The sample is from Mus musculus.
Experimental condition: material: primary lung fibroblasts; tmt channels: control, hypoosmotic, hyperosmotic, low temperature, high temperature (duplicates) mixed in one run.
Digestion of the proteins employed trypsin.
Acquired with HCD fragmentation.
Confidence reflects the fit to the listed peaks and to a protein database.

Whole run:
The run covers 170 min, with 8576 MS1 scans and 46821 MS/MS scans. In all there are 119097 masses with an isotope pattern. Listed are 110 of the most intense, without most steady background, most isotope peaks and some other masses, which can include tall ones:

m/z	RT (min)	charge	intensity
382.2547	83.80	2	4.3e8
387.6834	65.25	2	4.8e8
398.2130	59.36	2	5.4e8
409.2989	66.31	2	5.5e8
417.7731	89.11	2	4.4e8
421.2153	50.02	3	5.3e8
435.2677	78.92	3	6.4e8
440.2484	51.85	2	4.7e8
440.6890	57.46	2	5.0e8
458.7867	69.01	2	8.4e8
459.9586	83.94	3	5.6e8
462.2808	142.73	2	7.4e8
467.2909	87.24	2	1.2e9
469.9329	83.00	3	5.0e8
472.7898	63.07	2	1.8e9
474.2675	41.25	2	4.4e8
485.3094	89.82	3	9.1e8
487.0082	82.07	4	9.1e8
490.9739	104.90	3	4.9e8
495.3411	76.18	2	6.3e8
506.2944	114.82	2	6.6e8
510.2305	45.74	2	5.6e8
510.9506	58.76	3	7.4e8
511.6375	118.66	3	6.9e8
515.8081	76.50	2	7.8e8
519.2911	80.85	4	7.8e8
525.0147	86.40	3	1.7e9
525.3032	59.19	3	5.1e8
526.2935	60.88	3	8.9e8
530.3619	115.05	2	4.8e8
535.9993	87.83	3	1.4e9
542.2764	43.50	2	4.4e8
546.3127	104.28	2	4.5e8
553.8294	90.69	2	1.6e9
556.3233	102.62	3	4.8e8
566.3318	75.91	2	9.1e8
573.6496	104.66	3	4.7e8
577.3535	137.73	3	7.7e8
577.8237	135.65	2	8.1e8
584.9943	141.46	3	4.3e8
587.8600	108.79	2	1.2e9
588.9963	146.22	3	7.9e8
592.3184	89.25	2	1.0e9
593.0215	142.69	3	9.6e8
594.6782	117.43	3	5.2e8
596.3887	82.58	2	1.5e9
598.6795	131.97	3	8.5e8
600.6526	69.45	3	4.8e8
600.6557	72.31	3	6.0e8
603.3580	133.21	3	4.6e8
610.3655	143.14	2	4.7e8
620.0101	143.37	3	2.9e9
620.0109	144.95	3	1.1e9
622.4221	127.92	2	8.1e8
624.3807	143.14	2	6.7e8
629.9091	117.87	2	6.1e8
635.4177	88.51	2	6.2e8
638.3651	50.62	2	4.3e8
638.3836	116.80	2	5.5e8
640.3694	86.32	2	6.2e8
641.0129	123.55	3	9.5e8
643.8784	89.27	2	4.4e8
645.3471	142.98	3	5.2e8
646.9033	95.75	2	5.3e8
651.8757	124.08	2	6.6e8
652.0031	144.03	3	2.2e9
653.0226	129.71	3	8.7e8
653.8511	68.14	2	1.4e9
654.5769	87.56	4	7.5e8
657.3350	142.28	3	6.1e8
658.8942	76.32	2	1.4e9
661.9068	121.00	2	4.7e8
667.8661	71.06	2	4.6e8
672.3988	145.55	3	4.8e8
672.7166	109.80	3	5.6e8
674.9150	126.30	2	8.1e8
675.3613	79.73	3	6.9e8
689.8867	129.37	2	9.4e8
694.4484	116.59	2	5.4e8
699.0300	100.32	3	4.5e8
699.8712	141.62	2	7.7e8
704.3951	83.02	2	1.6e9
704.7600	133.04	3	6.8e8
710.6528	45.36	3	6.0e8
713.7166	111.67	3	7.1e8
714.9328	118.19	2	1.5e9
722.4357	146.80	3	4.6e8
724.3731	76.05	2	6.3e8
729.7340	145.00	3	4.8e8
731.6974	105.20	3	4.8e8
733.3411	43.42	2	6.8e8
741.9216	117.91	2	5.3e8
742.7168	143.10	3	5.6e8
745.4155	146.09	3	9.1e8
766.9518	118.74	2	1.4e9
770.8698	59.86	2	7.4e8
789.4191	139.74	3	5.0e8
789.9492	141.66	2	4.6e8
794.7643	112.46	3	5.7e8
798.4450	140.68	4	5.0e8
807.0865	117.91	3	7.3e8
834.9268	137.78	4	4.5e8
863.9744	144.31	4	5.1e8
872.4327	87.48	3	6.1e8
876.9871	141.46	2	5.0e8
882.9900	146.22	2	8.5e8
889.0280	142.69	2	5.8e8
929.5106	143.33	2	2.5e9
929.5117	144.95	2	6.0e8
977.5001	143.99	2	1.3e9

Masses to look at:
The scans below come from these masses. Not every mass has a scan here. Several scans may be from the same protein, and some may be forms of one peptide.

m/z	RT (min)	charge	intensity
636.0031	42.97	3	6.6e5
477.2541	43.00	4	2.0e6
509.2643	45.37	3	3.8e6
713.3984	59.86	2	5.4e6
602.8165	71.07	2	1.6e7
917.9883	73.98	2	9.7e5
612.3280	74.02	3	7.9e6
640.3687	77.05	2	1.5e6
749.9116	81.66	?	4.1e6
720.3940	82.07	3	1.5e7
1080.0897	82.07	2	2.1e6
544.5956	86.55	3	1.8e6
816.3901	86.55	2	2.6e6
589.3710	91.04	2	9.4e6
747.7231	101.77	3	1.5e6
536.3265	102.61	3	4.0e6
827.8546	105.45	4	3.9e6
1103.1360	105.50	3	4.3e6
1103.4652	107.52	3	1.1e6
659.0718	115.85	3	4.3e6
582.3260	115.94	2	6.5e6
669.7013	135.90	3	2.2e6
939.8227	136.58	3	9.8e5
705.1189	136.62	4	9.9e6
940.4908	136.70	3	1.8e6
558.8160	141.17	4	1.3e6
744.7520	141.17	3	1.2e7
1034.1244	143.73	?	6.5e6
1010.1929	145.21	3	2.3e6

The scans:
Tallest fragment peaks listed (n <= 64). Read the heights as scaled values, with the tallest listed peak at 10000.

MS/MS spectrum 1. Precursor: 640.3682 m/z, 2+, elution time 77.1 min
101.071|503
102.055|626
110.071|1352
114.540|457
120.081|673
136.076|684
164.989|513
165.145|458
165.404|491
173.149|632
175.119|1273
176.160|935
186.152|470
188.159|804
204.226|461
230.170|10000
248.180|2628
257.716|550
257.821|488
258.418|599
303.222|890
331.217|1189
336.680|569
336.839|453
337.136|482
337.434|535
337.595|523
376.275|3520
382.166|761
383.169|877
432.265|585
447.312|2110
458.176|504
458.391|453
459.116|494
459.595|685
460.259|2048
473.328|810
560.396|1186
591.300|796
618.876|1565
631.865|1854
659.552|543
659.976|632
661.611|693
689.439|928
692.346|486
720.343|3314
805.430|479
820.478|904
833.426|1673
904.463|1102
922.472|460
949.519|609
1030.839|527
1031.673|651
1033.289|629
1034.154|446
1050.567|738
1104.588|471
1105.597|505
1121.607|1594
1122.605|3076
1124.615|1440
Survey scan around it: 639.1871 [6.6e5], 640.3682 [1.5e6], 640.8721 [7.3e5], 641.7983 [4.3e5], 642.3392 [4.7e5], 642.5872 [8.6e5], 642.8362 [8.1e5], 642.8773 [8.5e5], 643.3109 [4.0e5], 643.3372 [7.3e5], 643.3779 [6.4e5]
Proposed peptide: (tmt)-TEMEIAK(tmt) (prob. 99%)
Source protein: Leiomodin-1 (Lmod1, Q8BVA4)
Assigned peaks: y(1) at 376.275, y(2) at 447.312, y(3) at 560.396, y(4) at 689.439, y(5) at 820.478, y(6) at 949.519, b(1) at 331.217, b(2) at 460.259, b(3) at 591.300, b(4) at 720.343, b(5) at 833.426, b(6) at 904.463, a(1) at 303.222, a(2) at 432.265, a(4) at 692.346, a(5) at 805.430, imm(E) at 102.055, whole tag at 230.170

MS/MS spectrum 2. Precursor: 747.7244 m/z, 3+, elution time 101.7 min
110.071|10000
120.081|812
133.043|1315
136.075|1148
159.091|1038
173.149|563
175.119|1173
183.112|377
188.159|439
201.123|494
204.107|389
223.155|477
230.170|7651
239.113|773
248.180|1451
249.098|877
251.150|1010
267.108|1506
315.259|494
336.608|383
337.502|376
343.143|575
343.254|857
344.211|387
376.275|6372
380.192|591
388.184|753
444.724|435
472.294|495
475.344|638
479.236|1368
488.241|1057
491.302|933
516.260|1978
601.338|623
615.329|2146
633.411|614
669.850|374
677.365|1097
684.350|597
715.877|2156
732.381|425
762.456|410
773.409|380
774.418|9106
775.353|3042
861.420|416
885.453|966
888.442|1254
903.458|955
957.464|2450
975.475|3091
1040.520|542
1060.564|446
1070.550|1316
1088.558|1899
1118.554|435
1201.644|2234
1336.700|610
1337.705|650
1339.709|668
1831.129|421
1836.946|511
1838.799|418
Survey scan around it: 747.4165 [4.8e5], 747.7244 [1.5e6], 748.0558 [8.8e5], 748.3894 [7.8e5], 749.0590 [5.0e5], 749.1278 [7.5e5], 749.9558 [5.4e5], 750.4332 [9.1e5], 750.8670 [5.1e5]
Proposed peptide: (tmt)-NGDVC(cam)ISILHEPGEDK(tmt) (prob. 99%)
Source protein: Ubiquitin-conjugating enzyme E2 G1 (Ube2g1, P62254)
Assigned peaks: y(1) at 376.275, y(2) at 491.302, y(4) at 677.365, y(5) at 774.418, y(6) at 903.458, y(7) at 1040.520, b(1) at 344.211, b(3) at 516.260, b(4) at 615.329, b(5) at 775.353, b(6) at 888.442, b(7) at 975.475, b(8) at 1088.558, b(9) at 1201.644, b(10)^2 at 669.850, y(6)-H2O at 885.453, y(10)-NH3 at 1336.700, b(7)-H2O at 957.464, b(8)-H2O at 1070.550, a(8) at 1060.564, int. IS-H2O at 183.112, int. IS at 201.123, int. LH-CO at 223.155, int. HE-CO at 239.113, int. HE-H2O at 249.098, int. LH at 251.150, int. HE at 267.108, int. LHE at 380.192, imm(H) at 110.071, imm(C(cam)) at 133.043, whole tag at 230.170, y(10)-NH3 M+1 at 1337.705

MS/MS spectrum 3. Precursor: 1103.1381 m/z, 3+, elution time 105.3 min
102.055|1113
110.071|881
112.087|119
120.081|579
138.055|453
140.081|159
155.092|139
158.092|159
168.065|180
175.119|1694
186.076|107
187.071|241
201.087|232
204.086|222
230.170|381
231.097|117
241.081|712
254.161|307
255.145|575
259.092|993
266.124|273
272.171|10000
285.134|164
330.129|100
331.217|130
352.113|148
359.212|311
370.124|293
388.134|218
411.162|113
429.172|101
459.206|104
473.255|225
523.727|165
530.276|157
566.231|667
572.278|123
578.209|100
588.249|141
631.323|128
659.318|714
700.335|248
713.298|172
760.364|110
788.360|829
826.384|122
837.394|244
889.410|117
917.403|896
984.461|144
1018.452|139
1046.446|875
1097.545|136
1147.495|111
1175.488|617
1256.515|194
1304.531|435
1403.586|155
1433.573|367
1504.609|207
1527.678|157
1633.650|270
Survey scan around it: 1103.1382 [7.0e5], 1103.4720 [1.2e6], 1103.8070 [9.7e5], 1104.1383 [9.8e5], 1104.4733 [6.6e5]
Proposed peptide: (tmt)-ENGEEEEEEEAEFGEEDLFHQQGDPR (prob. 99%)
Source protein: Lamin-B2 (Lmnb2, P21619)
Assigned peaks: y(1) at 175.119, y(2) at 272.171, y(5) at 572.278, y(6) at 700.335, y(7) at 837.394, y(8) at 984.461, y(9) at 1097.545, y(13) at 1527.678, b(1) at 359.212, b(2) at 473.255, b(3) at 530.276, b(4) at 659.318, b(5) at 788.360, b(6) at 917.403, b(7) at 1046.446, b(8) at 1175.488, b(9) at 1304.531, b(10) at 1433.573, b(11) at 1504.609, b(12) at 1633.650, y(1)-NH3 at 158.092, y(2)-H2O at 254.161, y(2)-NH3 at 255.145, a(1) at 331.217, a(4) at 631.323, a(5) at 760.364, a(6) at 889.410, a(7) at 1018.452, a(8) at 1147.495, int. GE at 187.071, int. EA at 201.087, int. EE-CO at 231.097, int. EE-H2O at 241.081, int. EE at 259.092, int. HQ at 266.124, int. FH at 285.134, int. EEA at 330.129, int. EEE-H2O at 370.124, int. EEE at 388.134, int. QQGD at 429.172, imm(E) at 102.055, imm(H) at 110.071, imm(R-NH3) at 112.087, imm(F) at 120.081, whole tag at 230.170

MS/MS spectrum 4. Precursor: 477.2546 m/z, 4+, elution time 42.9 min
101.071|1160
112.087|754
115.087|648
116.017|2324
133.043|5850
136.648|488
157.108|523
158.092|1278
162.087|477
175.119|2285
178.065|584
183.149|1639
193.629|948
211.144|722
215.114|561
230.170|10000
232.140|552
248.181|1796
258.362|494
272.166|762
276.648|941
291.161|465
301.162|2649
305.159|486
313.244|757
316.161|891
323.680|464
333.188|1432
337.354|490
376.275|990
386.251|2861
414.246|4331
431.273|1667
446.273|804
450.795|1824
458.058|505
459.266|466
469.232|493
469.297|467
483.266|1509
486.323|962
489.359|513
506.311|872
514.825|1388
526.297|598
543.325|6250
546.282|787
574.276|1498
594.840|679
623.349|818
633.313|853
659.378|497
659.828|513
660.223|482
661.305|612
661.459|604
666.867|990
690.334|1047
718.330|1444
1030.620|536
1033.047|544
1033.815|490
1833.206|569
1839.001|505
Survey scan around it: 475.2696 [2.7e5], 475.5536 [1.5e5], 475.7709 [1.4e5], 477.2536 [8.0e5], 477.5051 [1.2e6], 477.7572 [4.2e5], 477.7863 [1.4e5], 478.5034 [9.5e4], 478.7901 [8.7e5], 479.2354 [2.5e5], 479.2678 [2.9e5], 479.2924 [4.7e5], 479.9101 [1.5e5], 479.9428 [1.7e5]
Proposed peptide: RGSLC(cam)SGC(cam)QK(tmt)PITGR (prob. 99%)
Source protein: Paxillin (Pxn, A0A1D5RMM8)
Assigned peaks: y(1) at 175.119, y(2) at 232.140, y(3) at 333.188, y(4) at 446.273, y(5) at 543.325, y(5)^2 at 272.166, y(6)^2 at 450.795, y(7)^2 at 514.825, y(8)^2 at 594.840, y(9)^2 at 623.349, y(10)^2 at 666.867, b(3) at 301.162, b(4) at 414.246, b(5) at 574.276, b(6) at 661.305, b(7) at 718.330, y(1)-H2O at 157.108, y(1)-NH3 at 158.092, y(2)-NH3 at 215.114, y(3)-NH3 at 316.161, y(5)-NH3 at 526.297, y(7)-NH3^2 at 506.311, a(4) at 386.251, a(5) at 546.282, a(6) at 633.313, a(7) at 690.334, imm(Q) at 101.071, imm(R-NH3) at 112.087, imm(C(cam)) at 133.043, whole tag at 230.170

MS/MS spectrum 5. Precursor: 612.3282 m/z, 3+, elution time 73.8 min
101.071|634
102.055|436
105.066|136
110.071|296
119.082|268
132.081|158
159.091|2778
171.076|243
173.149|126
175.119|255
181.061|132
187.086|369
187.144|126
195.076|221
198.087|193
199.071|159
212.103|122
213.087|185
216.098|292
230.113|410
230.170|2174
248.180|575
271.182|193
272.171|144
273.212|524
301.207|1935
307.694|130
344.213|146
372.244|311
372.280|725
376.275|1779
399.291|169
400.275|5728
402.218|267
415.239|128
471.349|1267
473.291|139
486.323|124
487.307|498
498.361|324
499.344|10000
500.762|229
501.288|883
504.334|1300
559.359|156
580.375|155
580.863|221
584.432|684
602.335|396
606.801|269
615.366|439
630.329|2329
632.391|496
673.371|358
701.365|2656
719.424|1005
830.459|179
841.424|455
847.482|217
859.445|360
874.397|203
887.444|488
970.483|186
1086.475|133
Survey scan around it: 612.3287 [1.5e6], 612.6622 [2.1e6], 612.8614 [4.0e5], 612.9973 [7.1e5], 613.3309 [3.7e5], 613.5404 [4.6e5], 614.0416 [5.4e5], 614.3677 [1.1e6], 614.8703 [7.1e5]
Proposed peptide: (tmt)-AAEEAWTQSQQK(tmt) (prob. 99%)
Source protein: DnaJ homolog subfamily C member 1 (Dnajc1, Q61712)
Assigned peaks: y(1) at 376.275, y(2) at 504.334, y(3) at 632.391, y(4) at 719.424, y(5) at 847.482, b(1) at 301.207, b(2) at 372.244, b(3) at 501.288, b(4) at 630.329, b(5) at 701.365, b(6) at 887.444, y(2)-H2O at 486.323, y(2)-NH3 at 487.307, y(3)-NH3 at 615.366, y(5)-NH3 at 830.459, y(5)-H2O^2 at 415.239, b(7)-H2O at 970.483, a(1) at 273.212, a(3) at 473.291, a(4) at 602.335, a(5) at 673.371, a(6) at 859.445, imm(Q) at 101.071, imm(E) at 102.055, imm(W) at 159.091, whole tag at 230.170

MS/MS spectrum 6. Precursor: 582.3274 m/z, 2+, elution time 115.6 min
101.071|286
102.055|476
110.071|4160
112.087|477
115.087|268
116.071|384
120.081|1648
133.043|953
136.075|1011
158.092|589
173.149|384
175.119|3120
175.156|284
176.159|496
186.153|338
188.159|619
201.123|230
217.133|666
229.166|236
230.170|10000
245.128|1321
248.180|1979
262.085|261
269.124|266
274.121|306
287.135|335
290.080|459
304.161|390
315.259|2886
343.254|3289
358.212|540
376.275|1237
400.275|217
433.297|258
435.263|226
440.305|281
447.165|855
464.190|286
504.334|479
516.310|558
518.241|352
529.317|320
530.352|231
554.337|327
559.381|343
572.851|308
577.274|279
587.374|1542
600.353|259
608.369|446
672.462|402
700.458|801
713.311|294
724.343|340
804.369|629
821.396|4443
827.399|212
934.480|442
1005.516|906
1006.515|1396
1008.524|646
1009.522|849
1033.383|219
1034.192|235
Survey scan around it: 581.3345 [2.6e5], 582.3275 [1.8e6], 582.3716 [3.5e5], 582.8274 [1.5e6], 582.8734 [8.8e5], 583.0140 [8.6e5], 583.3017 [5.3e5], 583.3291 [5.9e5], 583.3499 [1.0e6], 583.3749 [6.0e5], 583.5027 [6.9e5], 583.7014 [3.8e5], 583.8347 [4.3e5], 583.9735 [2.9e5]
Proposed peptide: (tmt)-LPFIC(cam)ER (prob. 99%)
Source protein: Lymphocyte antigen 75 (Ly75, Q60767)
Assigned peaks: y(1) at 175.119, y(2) at 304.161, y(3) at 464.190, y(4) at 577.274, y(5) at 724.343, y(6) at 821.396, b(1) at 343.254, b(2) at 440.305, b(3) at 587.374, b(4) at 700.458, y(1)-NH3 at 158.092, y(2)-NH3 at 287.135, y(3)-NH3 at 447.165, y(6)-NH3 at 804.369, a(1) at 315.259, a(3) at 559.381, a(4) at 672.462, int. PFI at 358.212, int. PFIC(cam) at 518.241, imm(E) at 102.055, imm(R-NH3) at 112.087, imm(F) at 120.081, imm(C(cam)) at 133.043, whole tag at 230.170

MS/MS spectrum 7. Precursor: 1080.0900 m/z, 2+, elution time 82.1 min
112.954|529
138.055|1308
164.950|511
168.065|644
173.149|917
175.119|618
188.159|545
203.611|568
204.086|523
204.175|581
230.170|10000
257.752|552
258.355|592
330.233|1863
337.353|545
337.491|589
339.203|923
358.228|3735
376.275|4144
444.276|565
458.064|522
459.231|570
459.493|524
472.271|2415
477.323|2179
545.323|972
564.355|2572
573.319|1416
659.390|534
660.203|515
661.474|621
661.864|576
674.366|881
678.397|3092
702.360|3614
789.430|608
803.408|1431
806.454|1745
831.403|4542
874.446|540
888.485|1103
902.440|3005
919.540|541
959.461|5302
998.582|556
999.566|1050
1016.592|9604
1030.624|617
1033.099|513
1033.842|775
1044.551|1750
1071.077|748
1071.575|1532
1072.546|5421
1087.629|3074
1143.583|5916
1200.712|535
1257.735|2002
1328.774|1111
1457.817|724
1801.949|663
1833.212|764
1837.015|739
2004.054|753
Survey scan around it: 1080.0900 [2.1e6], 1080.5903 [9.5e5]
Proposed peptide: (tmt)-QNTEEAGLAPLQNSTK(tmt) (prob. 99%)
Source protein: Cell division cycle protein 16 homolog (Cdc16, Q8R349)
Assigned peaks: y(1) at 376.275, y(2) at 477.323, y(3) at 564.355, y(4) at 678.397, y(5) at 806.454, y(6) at 919.540, y(7) at 1016.592, y(8) at 1087.629, y(9) at 1200.712, y(10) at 1257.735, y(11) at 1328.774, y(12) at 1457.817, y(15) at 1801.949, b(1) at 358.228, b(2) at 472.271, b(3) at 573.319, b(4) at 702.360, b(5) at 831.403, b(6) at 902.440, b(7) at 959.461, b(8) at 1072.546, b(9) at 1143.583, y(5)-NH3 at 789.430, y(7)-H2O at 998.582, y(7)-NH3 at 999.566, a(1) at 330.233, a(2) at 444.276, a(3) at 545.323, a(4) at 674.366, a(5) at 803.408, a(6) at 874.446, a(8) at 1044.551, prec-H2O^2 at 1071.077, prec-NH3^2 at 1071.575, int. PLQ at 339.203, whole tag at 230.170

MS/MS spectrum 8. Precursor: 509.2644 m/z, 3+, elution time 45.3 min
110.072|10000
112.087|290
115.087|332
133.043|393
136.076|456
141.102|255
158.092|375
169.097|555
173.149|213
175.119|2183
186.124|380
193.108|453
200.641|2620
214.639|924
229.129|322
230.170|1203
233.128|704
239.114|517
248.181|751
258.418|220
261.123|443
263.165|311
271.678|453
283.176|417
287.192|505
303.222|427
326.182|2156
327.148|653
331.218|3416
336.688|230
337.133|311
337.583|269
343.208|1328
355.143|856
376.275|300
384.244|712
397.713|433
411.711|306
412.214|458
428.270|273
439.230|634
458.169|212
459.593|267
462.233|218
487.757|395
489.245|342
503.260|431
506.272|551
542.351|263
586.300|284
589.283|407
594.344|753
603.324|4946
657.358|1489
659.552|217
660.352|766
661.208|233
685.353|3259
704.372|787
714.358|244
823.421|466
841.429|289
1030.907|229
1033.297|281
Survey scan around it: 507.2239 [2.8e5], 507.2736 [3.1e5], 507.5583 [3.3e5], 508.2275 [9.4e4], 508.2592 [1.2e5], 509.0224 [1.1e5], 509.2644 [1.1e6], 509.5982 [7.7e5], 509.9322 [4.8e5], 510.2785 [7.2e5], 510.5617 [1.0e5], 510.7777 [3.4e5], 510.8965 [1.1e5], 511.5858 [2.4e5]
Proposed peptide: (tmt)-TPPC(cam)HTPYPAR (prob. 99%)
Source protein: Paxillin (Pxn, A0A1D5RMM8)
Assigned peaks: y(1) at 175.119, y(3) at 343.208, y(4) at 506.272, y(5) at 603.324, y(6) at 704.372, y(7) at 841.429, b(1) at 331.218, b(2) at 428.270, b(4) at 685.353, b(5)^2 at 411.711, b(6)^2 at 462.233, y(1)-NH3 at 158.092, y(2)-NH3 at 229.129, y(3)-NH3 at 326.182, y(4)-NH3 at 489.245, y(5)-NH3 at 586.300, y(7)-H2O at 823.421, y(7)-H2O^2 at 412.214, y(10)-H2O^2 at 589.283, a(1) at 303.222, a(4) at 657.358, prec-H2O^3 at 503.260, int. PA-CO at 141.102, int. PA at 169.097, int. PY-CO at 233.128, int. HT at 239.114, int. PY at 261.123, int. PPC(cam) at 355.143, imm(H) at 110.072, imm(R-NH3) at 112.087, imm(C(cam)) at 133.043, imm(Y) at 136.076, whole tag at 230.170

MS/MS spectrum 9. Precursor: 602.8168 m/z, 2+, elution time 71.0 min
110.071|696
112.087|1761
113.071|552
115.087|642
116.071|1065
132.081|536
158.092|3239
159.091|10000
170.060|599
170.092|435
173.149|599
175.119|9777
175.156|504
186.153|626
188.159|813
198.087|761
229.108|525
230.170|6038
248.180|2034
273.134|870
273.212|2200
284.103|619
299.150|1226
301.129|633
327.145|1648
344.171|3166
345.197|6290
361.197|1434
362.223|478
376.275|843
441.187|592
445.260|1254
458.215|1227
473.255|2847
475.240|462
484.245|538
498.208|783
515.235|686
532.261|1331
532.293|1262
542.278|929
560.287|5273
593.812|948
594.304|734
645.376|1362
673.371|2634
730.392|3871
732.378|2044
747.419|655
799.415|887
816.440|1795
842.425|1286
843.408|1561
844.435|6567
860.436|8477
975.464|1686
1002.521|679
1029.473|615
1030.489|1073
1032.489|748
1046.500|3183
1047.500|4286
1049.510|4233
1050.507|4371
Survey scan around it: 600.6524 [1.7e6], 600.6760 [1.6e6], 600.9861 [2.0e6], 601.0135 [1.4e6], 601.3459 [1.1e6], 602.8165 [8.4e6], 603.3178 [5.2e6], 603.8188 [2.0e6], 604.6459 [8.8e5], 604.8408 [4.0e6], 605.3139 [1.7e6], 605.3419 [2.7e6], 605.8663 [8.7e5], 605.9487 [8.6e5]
Proposed peptide: (tmt)-DQSLGNWR (prob. 99%)
Source protein: Lamin-B2 (Lmnb2, P21619)
Assigned peaks: y(1) at 175.119, y(2) at 361.197, y(3) at 475.240, y(4) at 532.261, y(6) at 732.378, y(7) at 860.436, b(1) at 345.197, b(2) at 473.255, b(3) at 560.287, b(4) at 673.371, b(5) at 730.392, b(6) at 844.435, y(1)-NH3 at 158.092, y(2)-NH3 at 344.171, y(3)-NH3 at 458.215, y(4)-NH3 at 515.235, y(7)-H2O at 842.425, y(7)-NH3 at 843.408, b(3)-H2O at 542.278, a(2) at 445.260, a(3) at 532.293, a(4) at 645.376, a(6) at 816.440, prec-H2O^2 at 593.812, prec-NH3^2 at 594.304, int. NW-CO at 273.134, int. NW at 301.129, imm(R-NH3) at 112.087, imm(W) at 159.091, whole tag at 230.170

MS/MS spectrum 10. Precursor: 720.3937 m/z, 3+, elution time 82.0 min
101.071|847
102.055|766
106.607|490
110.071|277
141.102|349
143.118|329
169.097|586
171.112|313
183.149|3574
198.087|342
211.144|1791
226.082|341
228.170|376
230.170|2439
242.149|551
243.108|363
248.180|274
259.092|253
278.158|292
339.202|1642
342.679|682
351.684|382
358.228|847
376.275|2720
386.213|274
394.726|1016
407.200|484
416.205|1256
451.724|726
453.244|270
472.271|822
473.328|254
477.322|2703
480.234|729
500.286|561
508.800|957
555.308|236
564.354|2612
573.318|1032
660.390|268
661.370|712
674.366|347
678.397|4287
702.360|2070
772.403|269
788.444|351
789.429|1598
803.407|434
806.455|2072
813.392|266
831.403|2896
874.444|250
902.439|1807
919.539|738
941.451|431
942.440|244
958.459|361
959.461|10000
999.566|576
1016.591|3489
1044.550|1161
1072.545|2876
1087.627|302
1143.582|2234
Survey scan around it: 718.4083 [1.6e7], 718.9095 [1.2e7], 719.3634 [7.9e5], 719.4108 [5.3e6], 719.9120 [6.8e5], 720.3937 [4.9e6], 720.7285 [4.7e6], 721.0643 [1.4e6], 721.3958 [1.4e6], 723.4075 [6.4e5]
Same neutral mass as scan 7, at another charge and at about the same time. Recurring here: scan 7's y(1), y(2), y(3), y(4), y(5), y(6), y(7) and y(8).
Proposed peptide: (tmt)-QNTEEAGLAPLQNSTK(tmt) (prob. 99%)
Source protein: Cell division cycle protein 16 homolog (Cdc16, Q8R349)
Assigned peaks: y(1) at 376.275, y(2) at 477.322, y(3) at 564.354, y(4) at 678.397, y(5) at 806.455, y(6) at 919.539, y(7) at 1016.591, y(7)^2 at 508.800, y(8) at 1087.627, b(1) at 358.228, b(2) at 472.271, b(3) at 573.318, b(4) at 702.360, b(5) at 831.403, b(6) at 902.439, b(7) at 959.461, b(8) at 1072.545, b(9) at 1143.582, y(4)-H2O at 660.390, y(4)-NH3 at 661.370, y(5)-H2O at 788.444, y(5)-NH3 at 789.429, y(5)-H2O^2 at 394.726, y(7)-NH3 at 999.566, y(7)-NH3^2 at 500.286, b(3)-H2O at 555.308, b(5)-H2O at 813.392, b(7)-H2O at 941.451, b(7)-NH3 at 942.440, a(4) at 674.366, a(5) at 803.407, a(6) at 874.444, a(8) at 1044.550, int. AP-CO at 141.102, int. GL-CO at 143.118, int. AP at 169.097, int. GL at 171.112, int. PL-CO at 183.149, int. PL at 211.144, int. LQ at 242.149, int. QN at 243.108, int. EE at 259.092, int. PLQ at 339.202, int. PLQN at 453.244, imm(Q) at 101.071, imm(E) at 102.055, whole tag at 230.170

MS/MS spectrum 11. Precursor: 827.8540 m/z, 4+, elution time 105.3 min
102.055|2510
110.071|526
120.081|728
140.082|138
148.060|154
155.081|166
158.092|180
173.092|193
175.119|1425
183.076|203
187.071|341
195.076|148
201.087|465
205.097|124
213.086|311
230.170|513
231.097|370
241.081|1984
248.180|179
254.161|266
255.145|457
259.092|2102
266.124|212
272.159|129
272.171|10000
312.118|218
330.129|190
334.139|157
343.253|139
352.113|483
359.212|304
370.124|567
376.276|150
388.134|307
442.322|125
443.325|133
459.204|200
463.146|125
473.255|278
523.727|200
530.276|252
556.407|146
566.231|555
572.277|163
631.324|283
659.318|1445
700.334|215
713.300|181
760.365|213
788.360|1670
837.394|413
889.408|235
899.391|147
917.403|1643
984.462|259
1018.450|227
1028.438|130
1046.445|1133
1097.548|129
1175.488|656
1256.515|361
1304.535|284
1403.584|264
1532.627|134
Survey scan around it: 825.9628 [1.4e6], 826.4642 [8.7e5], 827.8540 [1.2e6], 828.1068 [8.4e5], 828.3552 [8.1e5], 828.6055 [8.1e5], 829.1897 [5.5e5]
Proposed peptide: (tmt)-ENGEEEEEEEAEFGEEDLFHQQGDPR with an M+1 precursor (prob. 99%)
Source protein: Lamin-B2 (Lmnb2, P21619)
Assigned peaks: y(1) at 175.119, y(2) at 272.171, y(5) at 572.277, y(6) at 700.334, y(7) at 837.394, y(8) at 984.462, y(9) at 1097.548, b(1) at 359.212, b(2) at 473.255, b(3) at 530.276, b(4) at 659.318, b(5) at 788.360, b(6) at 917.403, b(7) at 1046.445, b(8) at 1175.488, b(9) at 1304.535, y(1)-NH3 at 158.092, y(2)-H2O at 254.161, y(2)-NH3 at 255.145, b(6)-H2O at 899.391, b(7)-H2O at 1028.438, a(4) at 631.324, a(5) at 760.365, a(6) at 889.408, a(7) at 1018.450, int. EA-CO at 173.092, int. EA-H2O at 183.076, int. GE at 187.071, int. EA at 201.087, int. FG at 205.097, int. DP at 213.086, int. EE-CO at 231.097, int. EE-H2O at 241.081, int. EE at 259.092, int. HQ at 266.124, int. EEA-H2O at 312.118, int. EEA at 330.129, int. EFG at 334.139, int. EEE-H2O at 370.124, int. EEE at 388.134, imm(E) at 102.055, imm(H) at 110.071, imm(F) at 120.081, whole tag at 230.170

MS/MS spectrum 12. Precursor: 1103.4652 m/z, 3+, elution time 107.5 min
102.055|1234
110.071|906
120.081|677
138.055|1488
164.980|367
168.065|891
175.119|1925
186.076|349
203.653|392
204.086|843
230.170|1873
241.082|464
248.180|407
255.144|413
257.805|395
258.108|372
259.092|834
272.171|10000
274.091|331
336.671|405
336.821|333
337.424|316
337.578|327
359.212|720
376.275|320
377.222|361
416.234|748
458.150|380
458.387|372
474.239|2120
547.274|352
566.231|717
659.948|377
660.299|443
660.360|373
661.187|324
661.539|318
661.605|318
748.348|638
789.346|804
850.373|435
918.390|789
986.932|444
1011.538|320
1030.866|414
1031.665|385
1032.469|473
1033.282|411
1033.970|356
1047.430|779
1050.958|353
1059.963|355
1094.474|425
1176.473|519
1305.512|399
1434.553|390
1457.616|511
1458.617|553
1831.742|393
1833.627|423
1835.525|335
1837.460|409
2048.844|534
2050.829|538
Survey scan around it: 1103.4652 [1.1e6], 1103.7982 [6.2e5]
Against scan 3, this peptide measures about 0.98 Da heavier. The peaks in common include scan 3's b(1), y(1) and y(2). Shifted by that mass: that scan's b(2) to 474.239, b(4) to 660.299, b(5) to 789.346, b(6) to 918.390, b(7) to 1047.430.
Proposed peptide: (tmt)-EN(deam)GEEEEEEEAEFGEEDLFHQQGDPR (prob. 90%)
Source protein: Lamin-B2 (Lmnb2, P21619)
Assigned peaks: y(1) at 175.119, y(2) at 272.171, b(1) at 359.212, b(2) at 474.239, b(4) at 660.299, b(5) at 789.346, b(6) at 918.390, b(7) at 1047.430, b(8) at 1176.473, b(9) at 1305.512, b(10) at 1434.553, y(2)-NH3 at 255.144, int. EE-H2O at 241.082, int. EE at 259.092, imm(E) at 102.055, imm(H) at 110.071, imm(F) at 120.081, whole tag at 230.170

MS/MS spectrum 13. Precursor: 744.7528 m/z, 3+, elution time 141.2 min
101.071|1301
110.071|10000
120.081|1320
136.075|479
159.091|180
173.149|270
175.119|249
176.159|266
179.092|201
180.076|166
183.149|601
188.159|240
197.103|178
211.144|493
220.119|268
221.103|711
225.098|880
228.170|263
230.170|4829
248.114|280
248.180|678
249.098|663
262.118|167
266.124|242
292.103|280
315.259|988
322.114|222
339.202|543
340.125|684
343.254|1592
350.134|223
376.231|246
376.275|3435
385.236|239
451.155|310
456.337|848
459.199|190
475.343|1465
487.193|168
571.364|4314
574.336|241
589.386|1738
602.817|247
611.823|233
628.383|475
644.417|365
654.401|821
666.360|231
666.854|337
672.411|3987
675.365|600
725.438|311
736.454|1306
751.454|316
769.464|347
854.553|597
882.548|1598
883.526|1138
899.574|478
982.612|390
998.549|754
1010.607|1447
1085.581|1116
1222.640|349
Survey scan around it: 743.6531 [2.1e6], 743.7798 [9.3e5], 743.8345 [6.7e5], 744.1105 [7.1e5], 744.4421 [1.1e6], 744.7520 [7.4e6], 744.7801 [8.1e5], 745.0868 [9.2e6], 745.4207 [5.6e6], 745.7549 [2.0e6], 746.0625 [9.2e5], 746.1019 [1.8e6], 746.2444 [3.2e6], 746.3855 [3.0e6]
Proposed peptide: (tmt)-ILDTPLQHSDFFNVK(tmt) (prob. 99%)
Source protein: Small ribosomal subunit protein uS2m (Mrps2, Q924T2)
Assigned peaks: y(1) at 376.275, y(2) at 475.343, y(3) at 589.386, y(4) at 736.454, y(5) at 883.526, y(6) at 998.549, y(7) at 1085.581, y(8) at 1222.640, y(8)^2 at 611.823, b(1) at 343.254, b(2) at 456.337, b(3) at 571.364, b(4) at 672.411, b(5) at 769.464, b(6) at 882.548, b(7) at 1010.607, b(8)^2 at 574.336, b(10)^2 at 675.365, y(8)-H2O^2 at 602.817, b(4)-H2O at 654.401, b(5)-H2O at 751.454, b(10)-H2O^2 at 666.360, b(10)-NH3^2 at 666.854, a(1) at 315.259, a(4) at 644.417, a(6) at 854.553, a(7) at 982.612, int. PL-CO at 183.149, int. HS-CO at 197.103, int. PL at 211.144, int. HS at 225.098, int. FN at 262.118, int. QH at 266.124, int. HSD-H2O at 322.114, int. PLQ at 339.202, int. HSD at 340.125, int. SDF at 350.134, int. HSDF at 487.193, imm(Q) at 101.071, imm(H) at 110.071, imm(F) at 120.081, whole tag at 230.170

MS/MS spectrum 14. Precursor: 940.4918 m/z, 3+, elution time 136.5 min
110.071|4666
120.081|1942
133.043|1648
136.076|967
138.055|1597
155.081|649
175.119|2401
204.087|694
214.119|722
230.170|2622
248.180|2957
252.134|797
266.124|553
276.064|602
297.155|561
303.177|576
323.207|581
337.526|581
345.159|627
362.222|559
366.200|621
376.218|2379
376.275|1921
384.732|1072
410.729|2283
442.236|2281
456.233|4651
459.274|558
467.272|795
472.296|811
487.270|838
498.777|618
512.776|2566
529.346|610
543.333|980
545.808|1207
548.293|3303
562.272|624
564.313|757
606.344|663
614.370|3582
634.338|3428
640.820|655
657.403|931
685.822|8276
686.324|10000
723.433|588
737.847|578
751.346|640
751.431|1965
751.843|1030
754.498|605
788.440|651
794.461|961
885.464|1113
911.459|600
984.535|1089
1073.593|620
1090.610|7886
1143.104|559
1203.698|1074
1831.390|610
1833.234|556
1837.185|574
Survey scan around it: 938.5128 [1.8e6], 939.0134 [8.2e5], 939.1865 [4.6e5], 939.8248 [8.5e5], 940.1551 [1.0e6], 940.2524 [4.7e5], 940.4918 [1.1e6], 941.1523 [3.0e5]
Proposed peptide: (tmt)-IEAAHC(cam)LAC(cam)DMLIPAQHQLLQR with an M+2 precursor (prob. 99%)
Source protein: A-kinase anchor protein 8 (Akap8, Q9DBR0)
Assigned peaks: y(1) at 175.119, y(2) at 303.177, y(4) at 529.346, y(5) at 657.403, y(6) at 794.461, y(9) at 1090.610, y(9)^2 at 545.808, y(10) at 1203.698, b(2) at 472.296, b(3) at 543.333, b(4) at 614.370, b(5) at 751.431, b(5)^2 at 376.218, b(6) at 911.459, b(6)^2 at 456.233, b(7)^2 at 512.776, b(8)^2 at 548.293, b(10)^2 at 685.822, b(11)^2 at 751.346, y(9)-NH3 at 1073.593, a(5) at 723.433, int. QH at 266.124, int. C(cam)D at 276.064, int. PAQ at 297.155, int. C(cam)LA at 345.159, int. PAQHQ at 562.272, imm(H) at 110.071, imm(C(cam)) at 133.043, whole tag at 230.170, b(10)^2 M+1 at 686.324, b(11)^2 M+1 at 751.843

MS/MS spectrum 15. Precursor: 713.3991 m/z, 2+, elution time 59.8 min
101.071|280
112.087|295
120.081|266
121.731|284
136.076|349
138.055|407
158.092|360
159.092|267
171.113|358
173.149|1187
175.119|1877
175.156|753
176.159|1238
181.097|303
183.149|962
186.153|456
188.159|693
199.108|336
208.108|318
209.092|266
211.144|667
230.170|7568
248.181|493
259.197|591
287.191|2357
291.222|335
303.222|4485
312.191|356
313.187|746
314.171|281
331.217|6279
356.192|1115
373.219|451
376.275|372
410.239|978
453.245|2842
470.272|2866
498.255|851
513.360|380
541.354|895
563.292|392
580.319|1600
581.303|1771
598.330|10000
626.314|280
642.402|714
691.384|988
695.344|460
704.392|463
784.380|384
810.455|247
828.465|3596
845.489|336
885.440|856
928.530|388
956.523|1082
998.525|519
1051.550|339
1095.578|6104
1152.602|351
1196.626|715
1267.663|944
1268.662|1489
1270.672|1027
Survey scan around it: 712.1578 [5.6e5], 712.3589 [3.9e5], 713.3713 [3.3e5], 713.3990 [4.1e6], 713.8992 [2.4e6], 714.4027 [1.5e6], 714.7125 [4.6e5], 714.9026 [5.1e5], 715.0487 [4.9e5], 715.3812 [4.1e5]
Proposed peptide: (tmt)-TPLTADQPPTR (prob. 99%)
Source protein: Myocardin-related transcription factor B (Mrtfb, P59759)
Assigned peaks: y(1) at 175.119, y(3) at 373.219, y(4) at 470.272, y(5) at 598.330, y(8) at 885.440, y(9) at 998.525, y(10) at 1095.578, b(1) at 331.217, b(3) at 541.354, b(4) at 642.402, b(6) at 828.465, b(7) at 956.523, y(1)-NH3 at 158.092, y(3)-NH3 at 356.192, y(4)-NH3 at 453.245, y(5)-H2O at 580.319, y(5)-NH3 at 581.303, y(6)-H2O at 695.344, b(6)-H2O at 810.455, a(1) at 303.222, a(3) at 513.360, a(7) at 928.530, prec-H2O^2 at 704.392, int. PT-CO at 171.113, int. PT-H2O at 181.097, int. PL-CO at 183.149, int. PT at 199.108, int. PL at 211.144, int. PLT at 312.191, int. PLTAD at 498.255, int. PLTADQ at 626.314, imm(Q) at 101.071, imm(R-NH3) at 112.087, whole tag at 230.170

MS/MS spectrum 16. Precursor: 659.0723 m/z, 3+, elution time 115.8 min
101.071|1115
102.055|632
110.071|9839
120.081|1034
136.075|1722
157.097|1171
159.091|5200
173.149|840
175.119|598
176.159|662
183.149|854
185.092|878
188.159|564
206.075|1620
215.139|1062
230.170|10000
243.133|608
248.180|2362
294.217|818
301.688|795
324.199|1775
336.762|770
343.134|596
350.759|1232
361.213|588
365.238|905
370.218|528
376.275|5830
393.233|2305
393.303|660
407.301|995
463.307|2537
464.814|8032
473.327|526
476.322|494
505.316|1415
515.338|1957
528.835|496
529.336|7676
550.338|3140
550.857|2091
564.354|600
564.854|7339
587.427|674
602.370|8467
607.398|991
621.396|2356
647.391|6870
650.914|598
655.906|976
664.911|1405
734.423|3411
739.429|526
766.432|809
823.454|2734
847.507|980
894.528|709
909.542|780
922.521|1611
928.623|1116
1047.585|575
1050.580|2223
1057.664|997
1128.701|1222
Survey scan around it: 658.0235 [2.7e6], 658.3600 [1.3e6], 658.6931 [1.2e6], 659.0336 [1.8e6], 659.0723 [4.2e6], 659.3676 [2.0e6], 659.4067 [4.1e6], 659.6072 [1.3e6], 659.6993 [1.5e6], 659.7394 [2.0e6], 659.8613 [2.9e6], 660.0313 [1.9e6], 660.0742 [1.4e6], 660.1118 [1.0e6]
Proposed peptide: (tmt)-K(tmt)LLDEALSPSSK(tmt) (prob. 99%)
Source protein: Chromosome alignment-maintaining phosphoprotein 1 (Champ1, Q8K327)
Assigned peaks: y(1) at 376.275, y(2) at 463.307, y(3) at 550.338, y(4) at 647.391, y(4)^2 at 324.199, y(5) at 734.423, y(6) at 847.507, y(8) at 1047.585, b(1) at 587.427, b(1)^2 at 294.217, b(2)^2 at 350.759, b(3)^2 at 407.301, b(4) at 928.623, b(4)^2 at 464.814, b(5) at 1057.664, b(5)^2 at 529.336, b(6) at 1128.701, b(6)^2 at 564.854, b(7)^2 at 621.396, b(8)^2 at 664.911, b(8)-H2O^2 at 655.906, int. SP-CO at 157.097, int. SP at 185.092, imm(E) at 102.055, whole tag at 230.170

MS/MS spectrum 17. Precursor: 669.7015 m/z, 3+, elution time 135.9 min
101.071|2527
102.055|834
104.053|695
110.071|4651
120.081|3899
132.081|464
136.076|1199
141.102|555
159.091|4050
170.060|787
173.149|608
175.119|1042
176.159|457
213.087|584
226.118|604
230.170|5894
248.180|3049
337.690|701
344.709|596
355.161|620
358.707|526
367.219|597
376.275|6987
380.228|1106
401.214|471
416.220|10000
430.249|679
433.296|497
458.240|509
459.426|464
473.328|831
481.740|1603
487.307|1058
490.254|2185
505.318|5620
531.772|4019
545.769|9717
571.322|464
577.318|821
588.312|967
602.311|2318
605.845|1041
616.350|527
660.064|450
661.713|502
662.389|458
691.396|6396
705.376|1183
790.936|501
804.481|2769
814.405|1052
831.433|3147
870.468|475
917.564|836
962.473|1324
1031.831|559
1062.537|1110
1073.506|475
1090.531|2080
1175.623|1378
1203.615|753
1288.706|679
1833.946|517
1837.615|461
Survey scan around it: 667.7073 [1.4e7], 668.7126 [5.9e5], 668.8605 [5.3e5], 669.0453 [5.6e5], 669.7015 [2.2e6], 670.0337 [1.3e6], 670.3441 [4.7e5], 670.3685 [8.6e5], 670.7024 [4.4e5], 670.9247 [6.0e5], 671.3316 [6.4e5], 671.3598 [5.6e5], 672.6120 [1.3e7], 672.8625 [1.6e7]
Proposed peptide: (tmt)-RAMQDMQLLWEK(tmt) (prob. 99%)
Source protein: SURP and G-patch domain-containing protein 1 (Sugp1, Q8CH02)
Assigned peaks: y(1) at 376.275, y(2) at 505.318, y(3) at 691.396, y(4) at 804.481, y(5) at 917.564, b(4)^2 at 358.707, b(5) at 831.433, b(5)^2 at 416.220, b(6) at 962.473, b(6)^2 at 481.740, b(7) at 1090.531, b(7)^2 at 545.769, b(8) at 1203.615, b(8)^2 at 602.311, y(2)-H2O at 487.307, y(3)-NH3^2 at 337.690, b(3)-NH3 at 571.322, b(5)-NH3 at 814.405, b(7)-NH3 at 1073.506, a(7) at 1062.537, a(8) at 1175.623, imm(Q) at 101.071, imm(E) at 102.055, imm(M) at 104.053, imm(W) at 159.091, whole tag at 230.170

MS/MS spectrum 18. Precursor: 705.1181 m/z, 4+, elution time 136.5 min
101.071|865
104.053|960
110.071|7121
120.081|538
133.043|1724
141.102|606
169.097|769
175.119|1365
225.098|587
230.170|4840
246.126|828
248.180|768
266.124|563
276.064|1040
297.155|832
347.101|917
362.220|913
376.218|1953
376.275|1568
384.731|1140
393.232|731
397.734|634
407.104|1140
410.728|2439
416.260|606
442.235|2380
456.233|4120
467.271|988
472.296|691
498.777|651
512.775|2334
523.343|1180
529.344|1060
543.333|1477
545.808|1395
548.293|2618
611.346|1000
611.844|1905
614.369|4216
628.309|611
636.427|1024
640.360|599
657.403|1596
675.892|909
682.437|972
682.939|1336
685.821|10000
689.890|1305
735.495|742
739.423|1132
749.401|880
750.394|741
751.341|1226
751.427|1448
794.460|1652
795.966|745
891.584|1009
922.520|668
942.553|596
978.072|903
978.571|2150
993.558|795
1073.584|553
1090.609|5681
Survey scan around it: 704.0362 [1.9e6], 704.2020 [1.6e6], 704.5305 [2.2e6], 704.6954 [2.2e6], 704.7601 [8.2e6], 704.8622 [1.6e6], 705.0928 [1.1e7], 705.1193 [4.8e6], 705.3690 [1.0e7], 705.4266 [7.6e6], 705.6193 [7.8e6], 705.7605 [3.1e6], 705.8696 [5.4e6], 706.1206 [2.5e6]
Proposed peptide: (tmt)-IEAAHC(cam)LAC(cam)DMLIPAQHQLLQR (prob. 99%)
Source protein: A-kinase anchor protein 8 (Akap8, Q9DBR0)
Assigned peaks: y(1) at 175.119, y(3) at 416.260, y(4) at 529.344, y(5) at 657.403, y(6) at 794.460, y(6)^2 at 397.734, y(7) at 922.520, y(8) at 993.558, y(9) at 1090.609, y(9)^2 at 545.808, b(2) at 472.296, b(3) at 543.333, b(4) at 614.369, b(5) at 751.427, b(5)^2 at 376.218, b(6)^2 at 456.233, b(7)^2 at 512.775, b(8)^2 at 548.293, b(9)^2 at 628.309, b(10)^2 at 685.821, b(11)^2 at 751.341, y(9)-NH3 at 1073.584, int. PA-CO at 141.102, int. PA at 169.097, int. QH at 266.124, int. C(cam)D at 276.064, int. PAQ at 297.155, int. AC(cam)D at 347.101, int. C(cam)DM at 407.104, imm(Q) at 101.071, imm(M) at 104.053, imm(H) at 110.071, imm(C(cam)) at 133.043, whole tag at 230.170

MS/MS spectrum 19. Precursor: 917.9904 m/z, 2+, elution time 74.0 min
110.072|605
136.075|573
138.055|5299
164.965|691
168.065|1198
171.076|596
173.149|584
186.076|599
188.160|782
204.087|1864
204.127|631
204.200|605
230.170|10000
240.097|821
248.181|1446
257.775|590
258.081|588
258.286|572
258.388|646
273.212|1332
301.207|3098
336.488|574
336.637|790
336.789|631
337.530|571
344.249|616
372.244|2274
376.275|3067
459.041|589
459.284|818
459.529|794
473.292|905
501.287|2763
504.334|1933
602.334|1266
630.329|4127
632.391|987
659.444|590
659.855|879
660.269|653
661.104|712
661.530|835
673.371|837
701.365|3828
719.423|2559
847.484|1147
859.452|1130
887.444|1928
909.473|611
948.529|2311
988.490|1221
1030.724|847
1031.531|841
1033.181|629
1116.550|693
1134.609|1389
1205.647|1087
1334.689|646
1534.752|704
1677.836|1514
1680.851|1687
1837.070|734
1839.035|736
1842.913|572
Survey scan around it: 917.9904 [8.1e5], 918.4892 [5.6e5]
Same neutral mass as scan 5, at another charge and at about the same time. The peaks in common include scan 5's b(4), b(5), b(6), y(1), y(2), y(3), y(4) and y(5).
Proposed peptide: (tmt)-AAEEAWTQSQQK(tmt) (prob. 99%)
Source protein: DnaJ homolog subfamily C member 1 (Dnajc1, Q61712)
Assigned peaks: y(1) at 376.275, y(2) at 504.334, y(3) at 632.391, y(4) at 719.423, y(5) at 847.484, y(6) at 948.529, y(7) at 1134.609, y(8) at 1205.647, y(9) at 1334.689, b(1) at 301.207, b(2) at 372.244, b(3) at 501.287, b(4) at 630.329, b(5) at 701.365, b(6) at 887.444, b(7) at 988.490, b(8) at 1116.550, a(1) at 273.212, a(2) at 344.249, a(3) at 473.292, a(4) at 602.334, a(5) at 673.371, a(6) at 859.452, prec-NH3^2 at 909.473, whole tag at 230.170

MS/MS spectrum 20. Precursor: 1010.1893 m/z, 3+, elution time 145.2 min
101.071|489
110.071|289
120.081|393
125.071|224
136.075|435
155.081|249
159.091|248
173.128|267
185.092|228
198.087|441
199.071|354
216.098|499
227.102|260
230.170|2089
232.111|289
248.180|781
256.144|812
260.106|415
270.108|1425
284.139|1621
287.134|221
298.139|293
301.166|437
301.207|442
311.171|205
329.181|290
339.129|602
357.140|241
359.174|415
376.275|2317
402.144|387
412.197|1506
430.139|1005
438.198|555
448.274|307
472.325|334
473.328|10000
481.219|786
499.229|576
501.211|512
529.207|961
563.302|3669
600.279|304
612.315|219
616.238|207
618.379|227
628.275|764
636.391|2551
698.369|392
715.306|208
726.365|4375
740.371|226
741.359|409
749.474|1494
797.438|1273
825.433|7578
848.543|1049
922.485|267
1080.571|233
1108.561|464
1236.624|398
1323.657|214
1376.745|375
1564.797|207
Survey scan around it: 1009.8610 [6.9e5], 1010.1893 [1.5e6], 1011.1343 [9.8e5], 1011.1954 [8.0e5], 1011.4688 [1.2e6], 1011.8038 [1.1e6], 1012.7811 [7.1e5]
Proposed peptide: (tmt)-AFDYVPWQSLQSPGDC(cam)VVLYPK(tmt) with an M+1 precursor (prob. 75%); (tmt)-AFDYVPWQSLQ(deam)SPGDC(cam)VVLYPK(tmt) (prob. 10%)
Source protein: Lymphocyte antigen 75 (Ly75, Q60767)
Assigned peaks for the leading candidate: y(1) at 376.275, y(2) at 473.328, y(3) at 636.391, y(4) at 749.474, y(5) at 848.543, y(10) at 1376.745, b(1) at 301.207, b(2) at 448.274, b(3) at 563.302, b(4) at 726.365, b(5) at 825.433, b(6) at 922.485, b(7) at 1108.561, b(8) at 1236.624, b(9) at 1323.657, b(11) at 1564.797, y(3)-H2O at 618.379, a(4) at 698.369, a(5) at 797.438, a(7) at 1080.571, int. PG at 155.081, int. SP at 185.092, int. QS-H2O at 198.087, int. QS at 216.098, int. C(cam)V-CO at 232.111, int. PW-CO at 256.144, int. C(cam)V at 260.106, int. PGD at 270.108, int. PW at 284.139, int. QSL-H2O at 311.171, int. QSL at 329.181, int. SPGD at 357.140, int. C(cam)VV at 359.174, int. PWQ at 412.197, int. PGDC(cam) at 430.139, int. PWQS at 499.229, int. PGDC(cam)V at 529.207, int. PWQSL at 612.315, int. PGDC(cam)VV at 628.275, int. PWQSLQ at 740.371, imm(Q) at 101.071, imm(F) at 120.081, imm(Y) at 136.075, imm(W) at 159.091, whole tag at 230.170

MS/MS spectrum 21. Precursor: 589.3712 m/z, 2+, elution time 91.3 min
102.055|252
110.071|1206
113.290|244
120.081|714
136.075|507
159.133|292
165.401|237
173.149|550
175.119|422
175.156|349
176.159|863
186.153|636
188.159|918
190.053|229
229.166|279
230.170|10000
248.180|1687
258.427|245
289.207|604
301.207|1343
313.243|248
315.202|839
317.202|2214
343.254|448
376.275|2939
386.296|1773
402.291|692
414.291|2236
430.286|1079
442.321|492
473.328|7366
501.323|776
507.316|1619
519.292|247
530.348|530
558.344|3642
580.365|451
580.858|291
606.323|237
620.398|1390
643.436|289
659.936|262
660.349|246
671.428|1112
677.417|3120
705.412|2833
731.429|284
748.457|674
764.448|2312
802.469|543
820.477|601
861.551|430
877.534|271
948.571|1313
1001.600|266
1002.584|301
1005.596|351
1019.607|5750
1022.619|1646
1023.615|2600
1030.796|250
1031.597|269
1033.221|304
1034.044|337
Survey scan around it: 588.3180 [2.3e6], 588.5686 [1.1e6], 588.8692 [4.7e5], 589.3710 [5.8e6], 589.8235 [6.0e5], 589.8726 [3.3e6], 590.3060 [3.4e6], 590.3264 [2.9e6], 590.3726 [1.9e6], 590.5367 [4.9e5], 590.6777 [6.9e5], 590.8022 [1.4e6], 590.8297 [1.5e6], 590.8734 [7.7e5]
Proposed peptide: (tmt)-SIAGSR(cit)K(tmt) (prob. 65%)
Source protein: Lysosomal-trafficking regulator (Lyst, P97412), if the peptide is right
Assigned peaks: y(1) at 376.275, y(3) at 620.398, y(4) at 677.417, y(5) at 748.457, y(6) at 861.551, b(1) at 317.202, b(2) at 430.286, b(3) at 501.323, b(4) at 558.344, b(6) at 802.469, y(5)-NH3 at 731.429, a(1) at 289.207, a(2) at 402.291, a(3) at 473.328, a(4) at 530.348, prec-H2O^2 at 580.365, prec-NH3^2 at 580.858, whole tag at 230.170

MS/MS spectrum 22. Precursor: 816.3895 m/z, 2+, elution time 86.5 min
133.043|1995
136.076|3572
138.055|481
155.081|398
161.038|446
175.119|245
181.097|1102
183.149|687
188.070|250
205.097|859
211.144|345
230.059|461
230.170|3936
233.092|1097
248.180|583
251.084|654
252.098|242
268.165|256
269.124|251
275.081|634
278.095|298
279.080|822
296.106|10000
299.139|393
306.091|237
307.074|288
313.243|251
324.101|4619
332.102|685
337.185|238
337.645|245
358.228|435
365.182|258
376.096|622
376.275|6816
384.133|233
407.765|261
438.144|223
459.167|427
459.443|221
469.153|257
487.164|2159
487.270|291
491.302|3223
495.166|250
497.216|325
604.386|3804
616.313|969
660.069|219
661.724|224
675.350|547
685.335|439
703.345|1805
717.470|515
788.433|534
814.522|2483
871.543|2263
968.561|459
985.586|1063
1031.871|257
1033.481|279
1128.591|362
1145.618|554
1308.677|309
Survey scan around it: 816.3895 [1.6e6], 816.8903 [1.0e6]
Proposed peptide: C(cam)YYC(cam)NGPILDK(tmt) (prob. 99%)
Source protein: Paxillin (Pxn, A0A1D5RMM8)
Assigned peaks: y(1) at 376.275, y(2) at 491.302, y(3) at 604.386, y(4) at 717.470, y(5) at 814.522, y(5)^2 at 407.765, y(6) at 871.543, y(7) at 985.586, y(8) at 1145.618, y(9) at 1308.677, b(2) at 324.101, b(3) at 487.164, y(7)-NH3 at 968.561, y(8)-NH3 at 1128.591, b(2)-H2O at 306.091, b(3)-H2O at 469.153, a(1) at 133.043, a(2) at 296.106, a(3) at 459.167, int. GP at 155.081, int. PI-CO at 183.149, int. PI at 211.144, int. GPI at 268.165, int. NGP at 269.124, int. C(cam)N at 275.081, int. C(cam)NG at 332.102, int. YC(cam)N at 438.144, int. YC(cam)NG at 495.166, imm(Y) at 136.076, whole tag at 230.170

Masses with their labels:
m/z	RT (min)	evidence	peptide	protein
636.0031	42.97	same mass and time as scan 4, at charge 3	RGSLC(cam)SGC(cam)QK(tmt)PITGR	Pxn
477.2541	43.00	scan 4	RGSLC(cam)SGC(cam)QK(tmt)PITGR	Pxn
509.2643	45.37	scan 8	(tmt)-TPPC(cam)HTPYPAR	Pxn
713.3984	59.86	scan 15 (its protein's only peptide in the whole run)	(tmt)-TPLTADQPPTR	Mrtfb (rests on one peptide)
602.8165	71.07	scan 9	(tmt)-DQSLGNWR	Lmnb2
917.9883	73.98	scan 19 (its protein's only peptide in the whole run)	(tmt)-AAEEAWTQSQQK(tmt)	Dnajc1 (rests on one peptide)
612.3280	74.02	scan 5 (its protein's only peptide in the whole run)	(tmt)-AAEEAWTQSQQK(tmt)	Dnajc1 (rests on one peptide)
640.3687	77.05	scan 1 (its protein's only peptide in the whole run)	(tmt)-TEMEIAK(tmt)	Lmod1 (rests on one peptide)
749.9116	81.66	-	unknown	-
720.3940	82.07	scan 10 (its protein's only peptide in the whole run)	(tmt)-QNTEEAGLAPLQNSTK(tmt)	Cdc16 (rests on one peptide)
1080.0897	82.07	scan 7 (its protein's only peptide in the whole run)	(tmt)-QNTEEAGLAPLQNSTK(tmt)	Cdc16 (rests on one peptide)
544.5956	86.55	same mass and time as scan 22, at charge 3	C(cam)YYC(cam)NGPILDK(tmt)	Pxn
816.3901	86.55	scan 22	C(cam)YYC(cam)NGPILDK(tmt)	Pxn
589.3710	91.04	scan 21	(tmt)-SIAGSR(cit)K(tmt) (uncertain)	Lyst, if the peptide is right
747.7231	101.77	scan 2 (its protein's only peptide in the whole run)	(tmt)-NGDVC(cam)ISILHEPGEDK(tmt)	Ube2g1 (rests on one peptide)
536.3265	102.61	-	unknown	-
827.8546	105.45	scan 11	(tmt)-ENGEEEEEEEAEFGEEDLFHQQGDPR with an M+1 precursor	Lmnb2
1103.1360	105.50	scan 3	(tmt)-ENGEEEEEEEAEFGEEDLFHQQGDPR	Lmnb2
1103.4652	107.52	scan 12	(tmt)-EN(deam)GEEEEEEEAEFGEEDLFHQQGDPR	Lmnb2
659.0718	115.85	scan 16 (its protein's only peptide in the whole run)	(tmt)-K(tmt)LLDEALSPSSK(tmt)	Champ1 (rests on one peptide)
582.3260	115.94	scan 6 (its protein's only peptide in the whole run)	(tmt)-LPFIC(cam)ER	Ly75 (rests on one peptide)
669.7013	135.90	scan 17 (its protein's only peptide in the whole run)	(tmt)-RAMQDMQLLWEK(tmt)	Sugp1 (rests on one peptide)
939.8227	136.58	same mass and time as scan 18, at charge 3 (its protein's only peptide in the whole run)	(tmt)-IEAAHC(cam)LAC(cam)DMLIPAQHQLLQR	Akap8 (rests on one peptide)
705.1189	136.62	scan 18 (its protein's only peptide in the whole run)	(tmt)-IEAAHC(cam)LAC(cam)DMLIPAQHQLLQR	Akap8 (rests on one peptide)
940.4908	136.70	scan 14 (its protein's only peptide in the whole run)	(tmt)-IEAAHC(cam)LAC(cam)DMLIPAQHQLLQR with an M+2 precursor	Akap8 (rests on one peptide)
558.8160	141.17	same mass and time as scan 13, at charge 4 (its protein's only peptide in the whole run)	(tmt)-ILDTPLQHSDFFNVK(tmt)	Mrps2 (rests on one peptide)
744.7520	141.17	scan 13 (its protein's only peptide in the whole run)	(tmt)-ILDTPLQHSDFFNVK(tmt)	Mrps2 (rests on one peptide)
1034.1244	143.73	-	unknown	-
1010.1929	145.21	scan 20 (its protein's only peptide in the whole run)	(tmt)-AFDYVPWQSLQSPGDC(cam)VVLYPK(tmt) with an M+1 precursor (uncertain)	Ly75 (rests on one peptide)

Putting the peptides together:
- Scans 3, 9, 11 and 12: 2 peptides of Lamin-B2 (Lmnb2, P21619). These scans cover residues 471-478 and 562-587 of its 596 residues.
- Scans 4, 8 and 22: 3 peptides of Paxillin (Pxn, A0A1D5RMM8). These scans cover residues 388-398, 888-898 and 1002-1016 of its 1062 residues.
- Scans 6 and 20: 2 peptides of Lymphocyte antigen 75 (Ly75, Q60767). These scans cover residues 927-933 and 1474-1495 of its 1723 residues.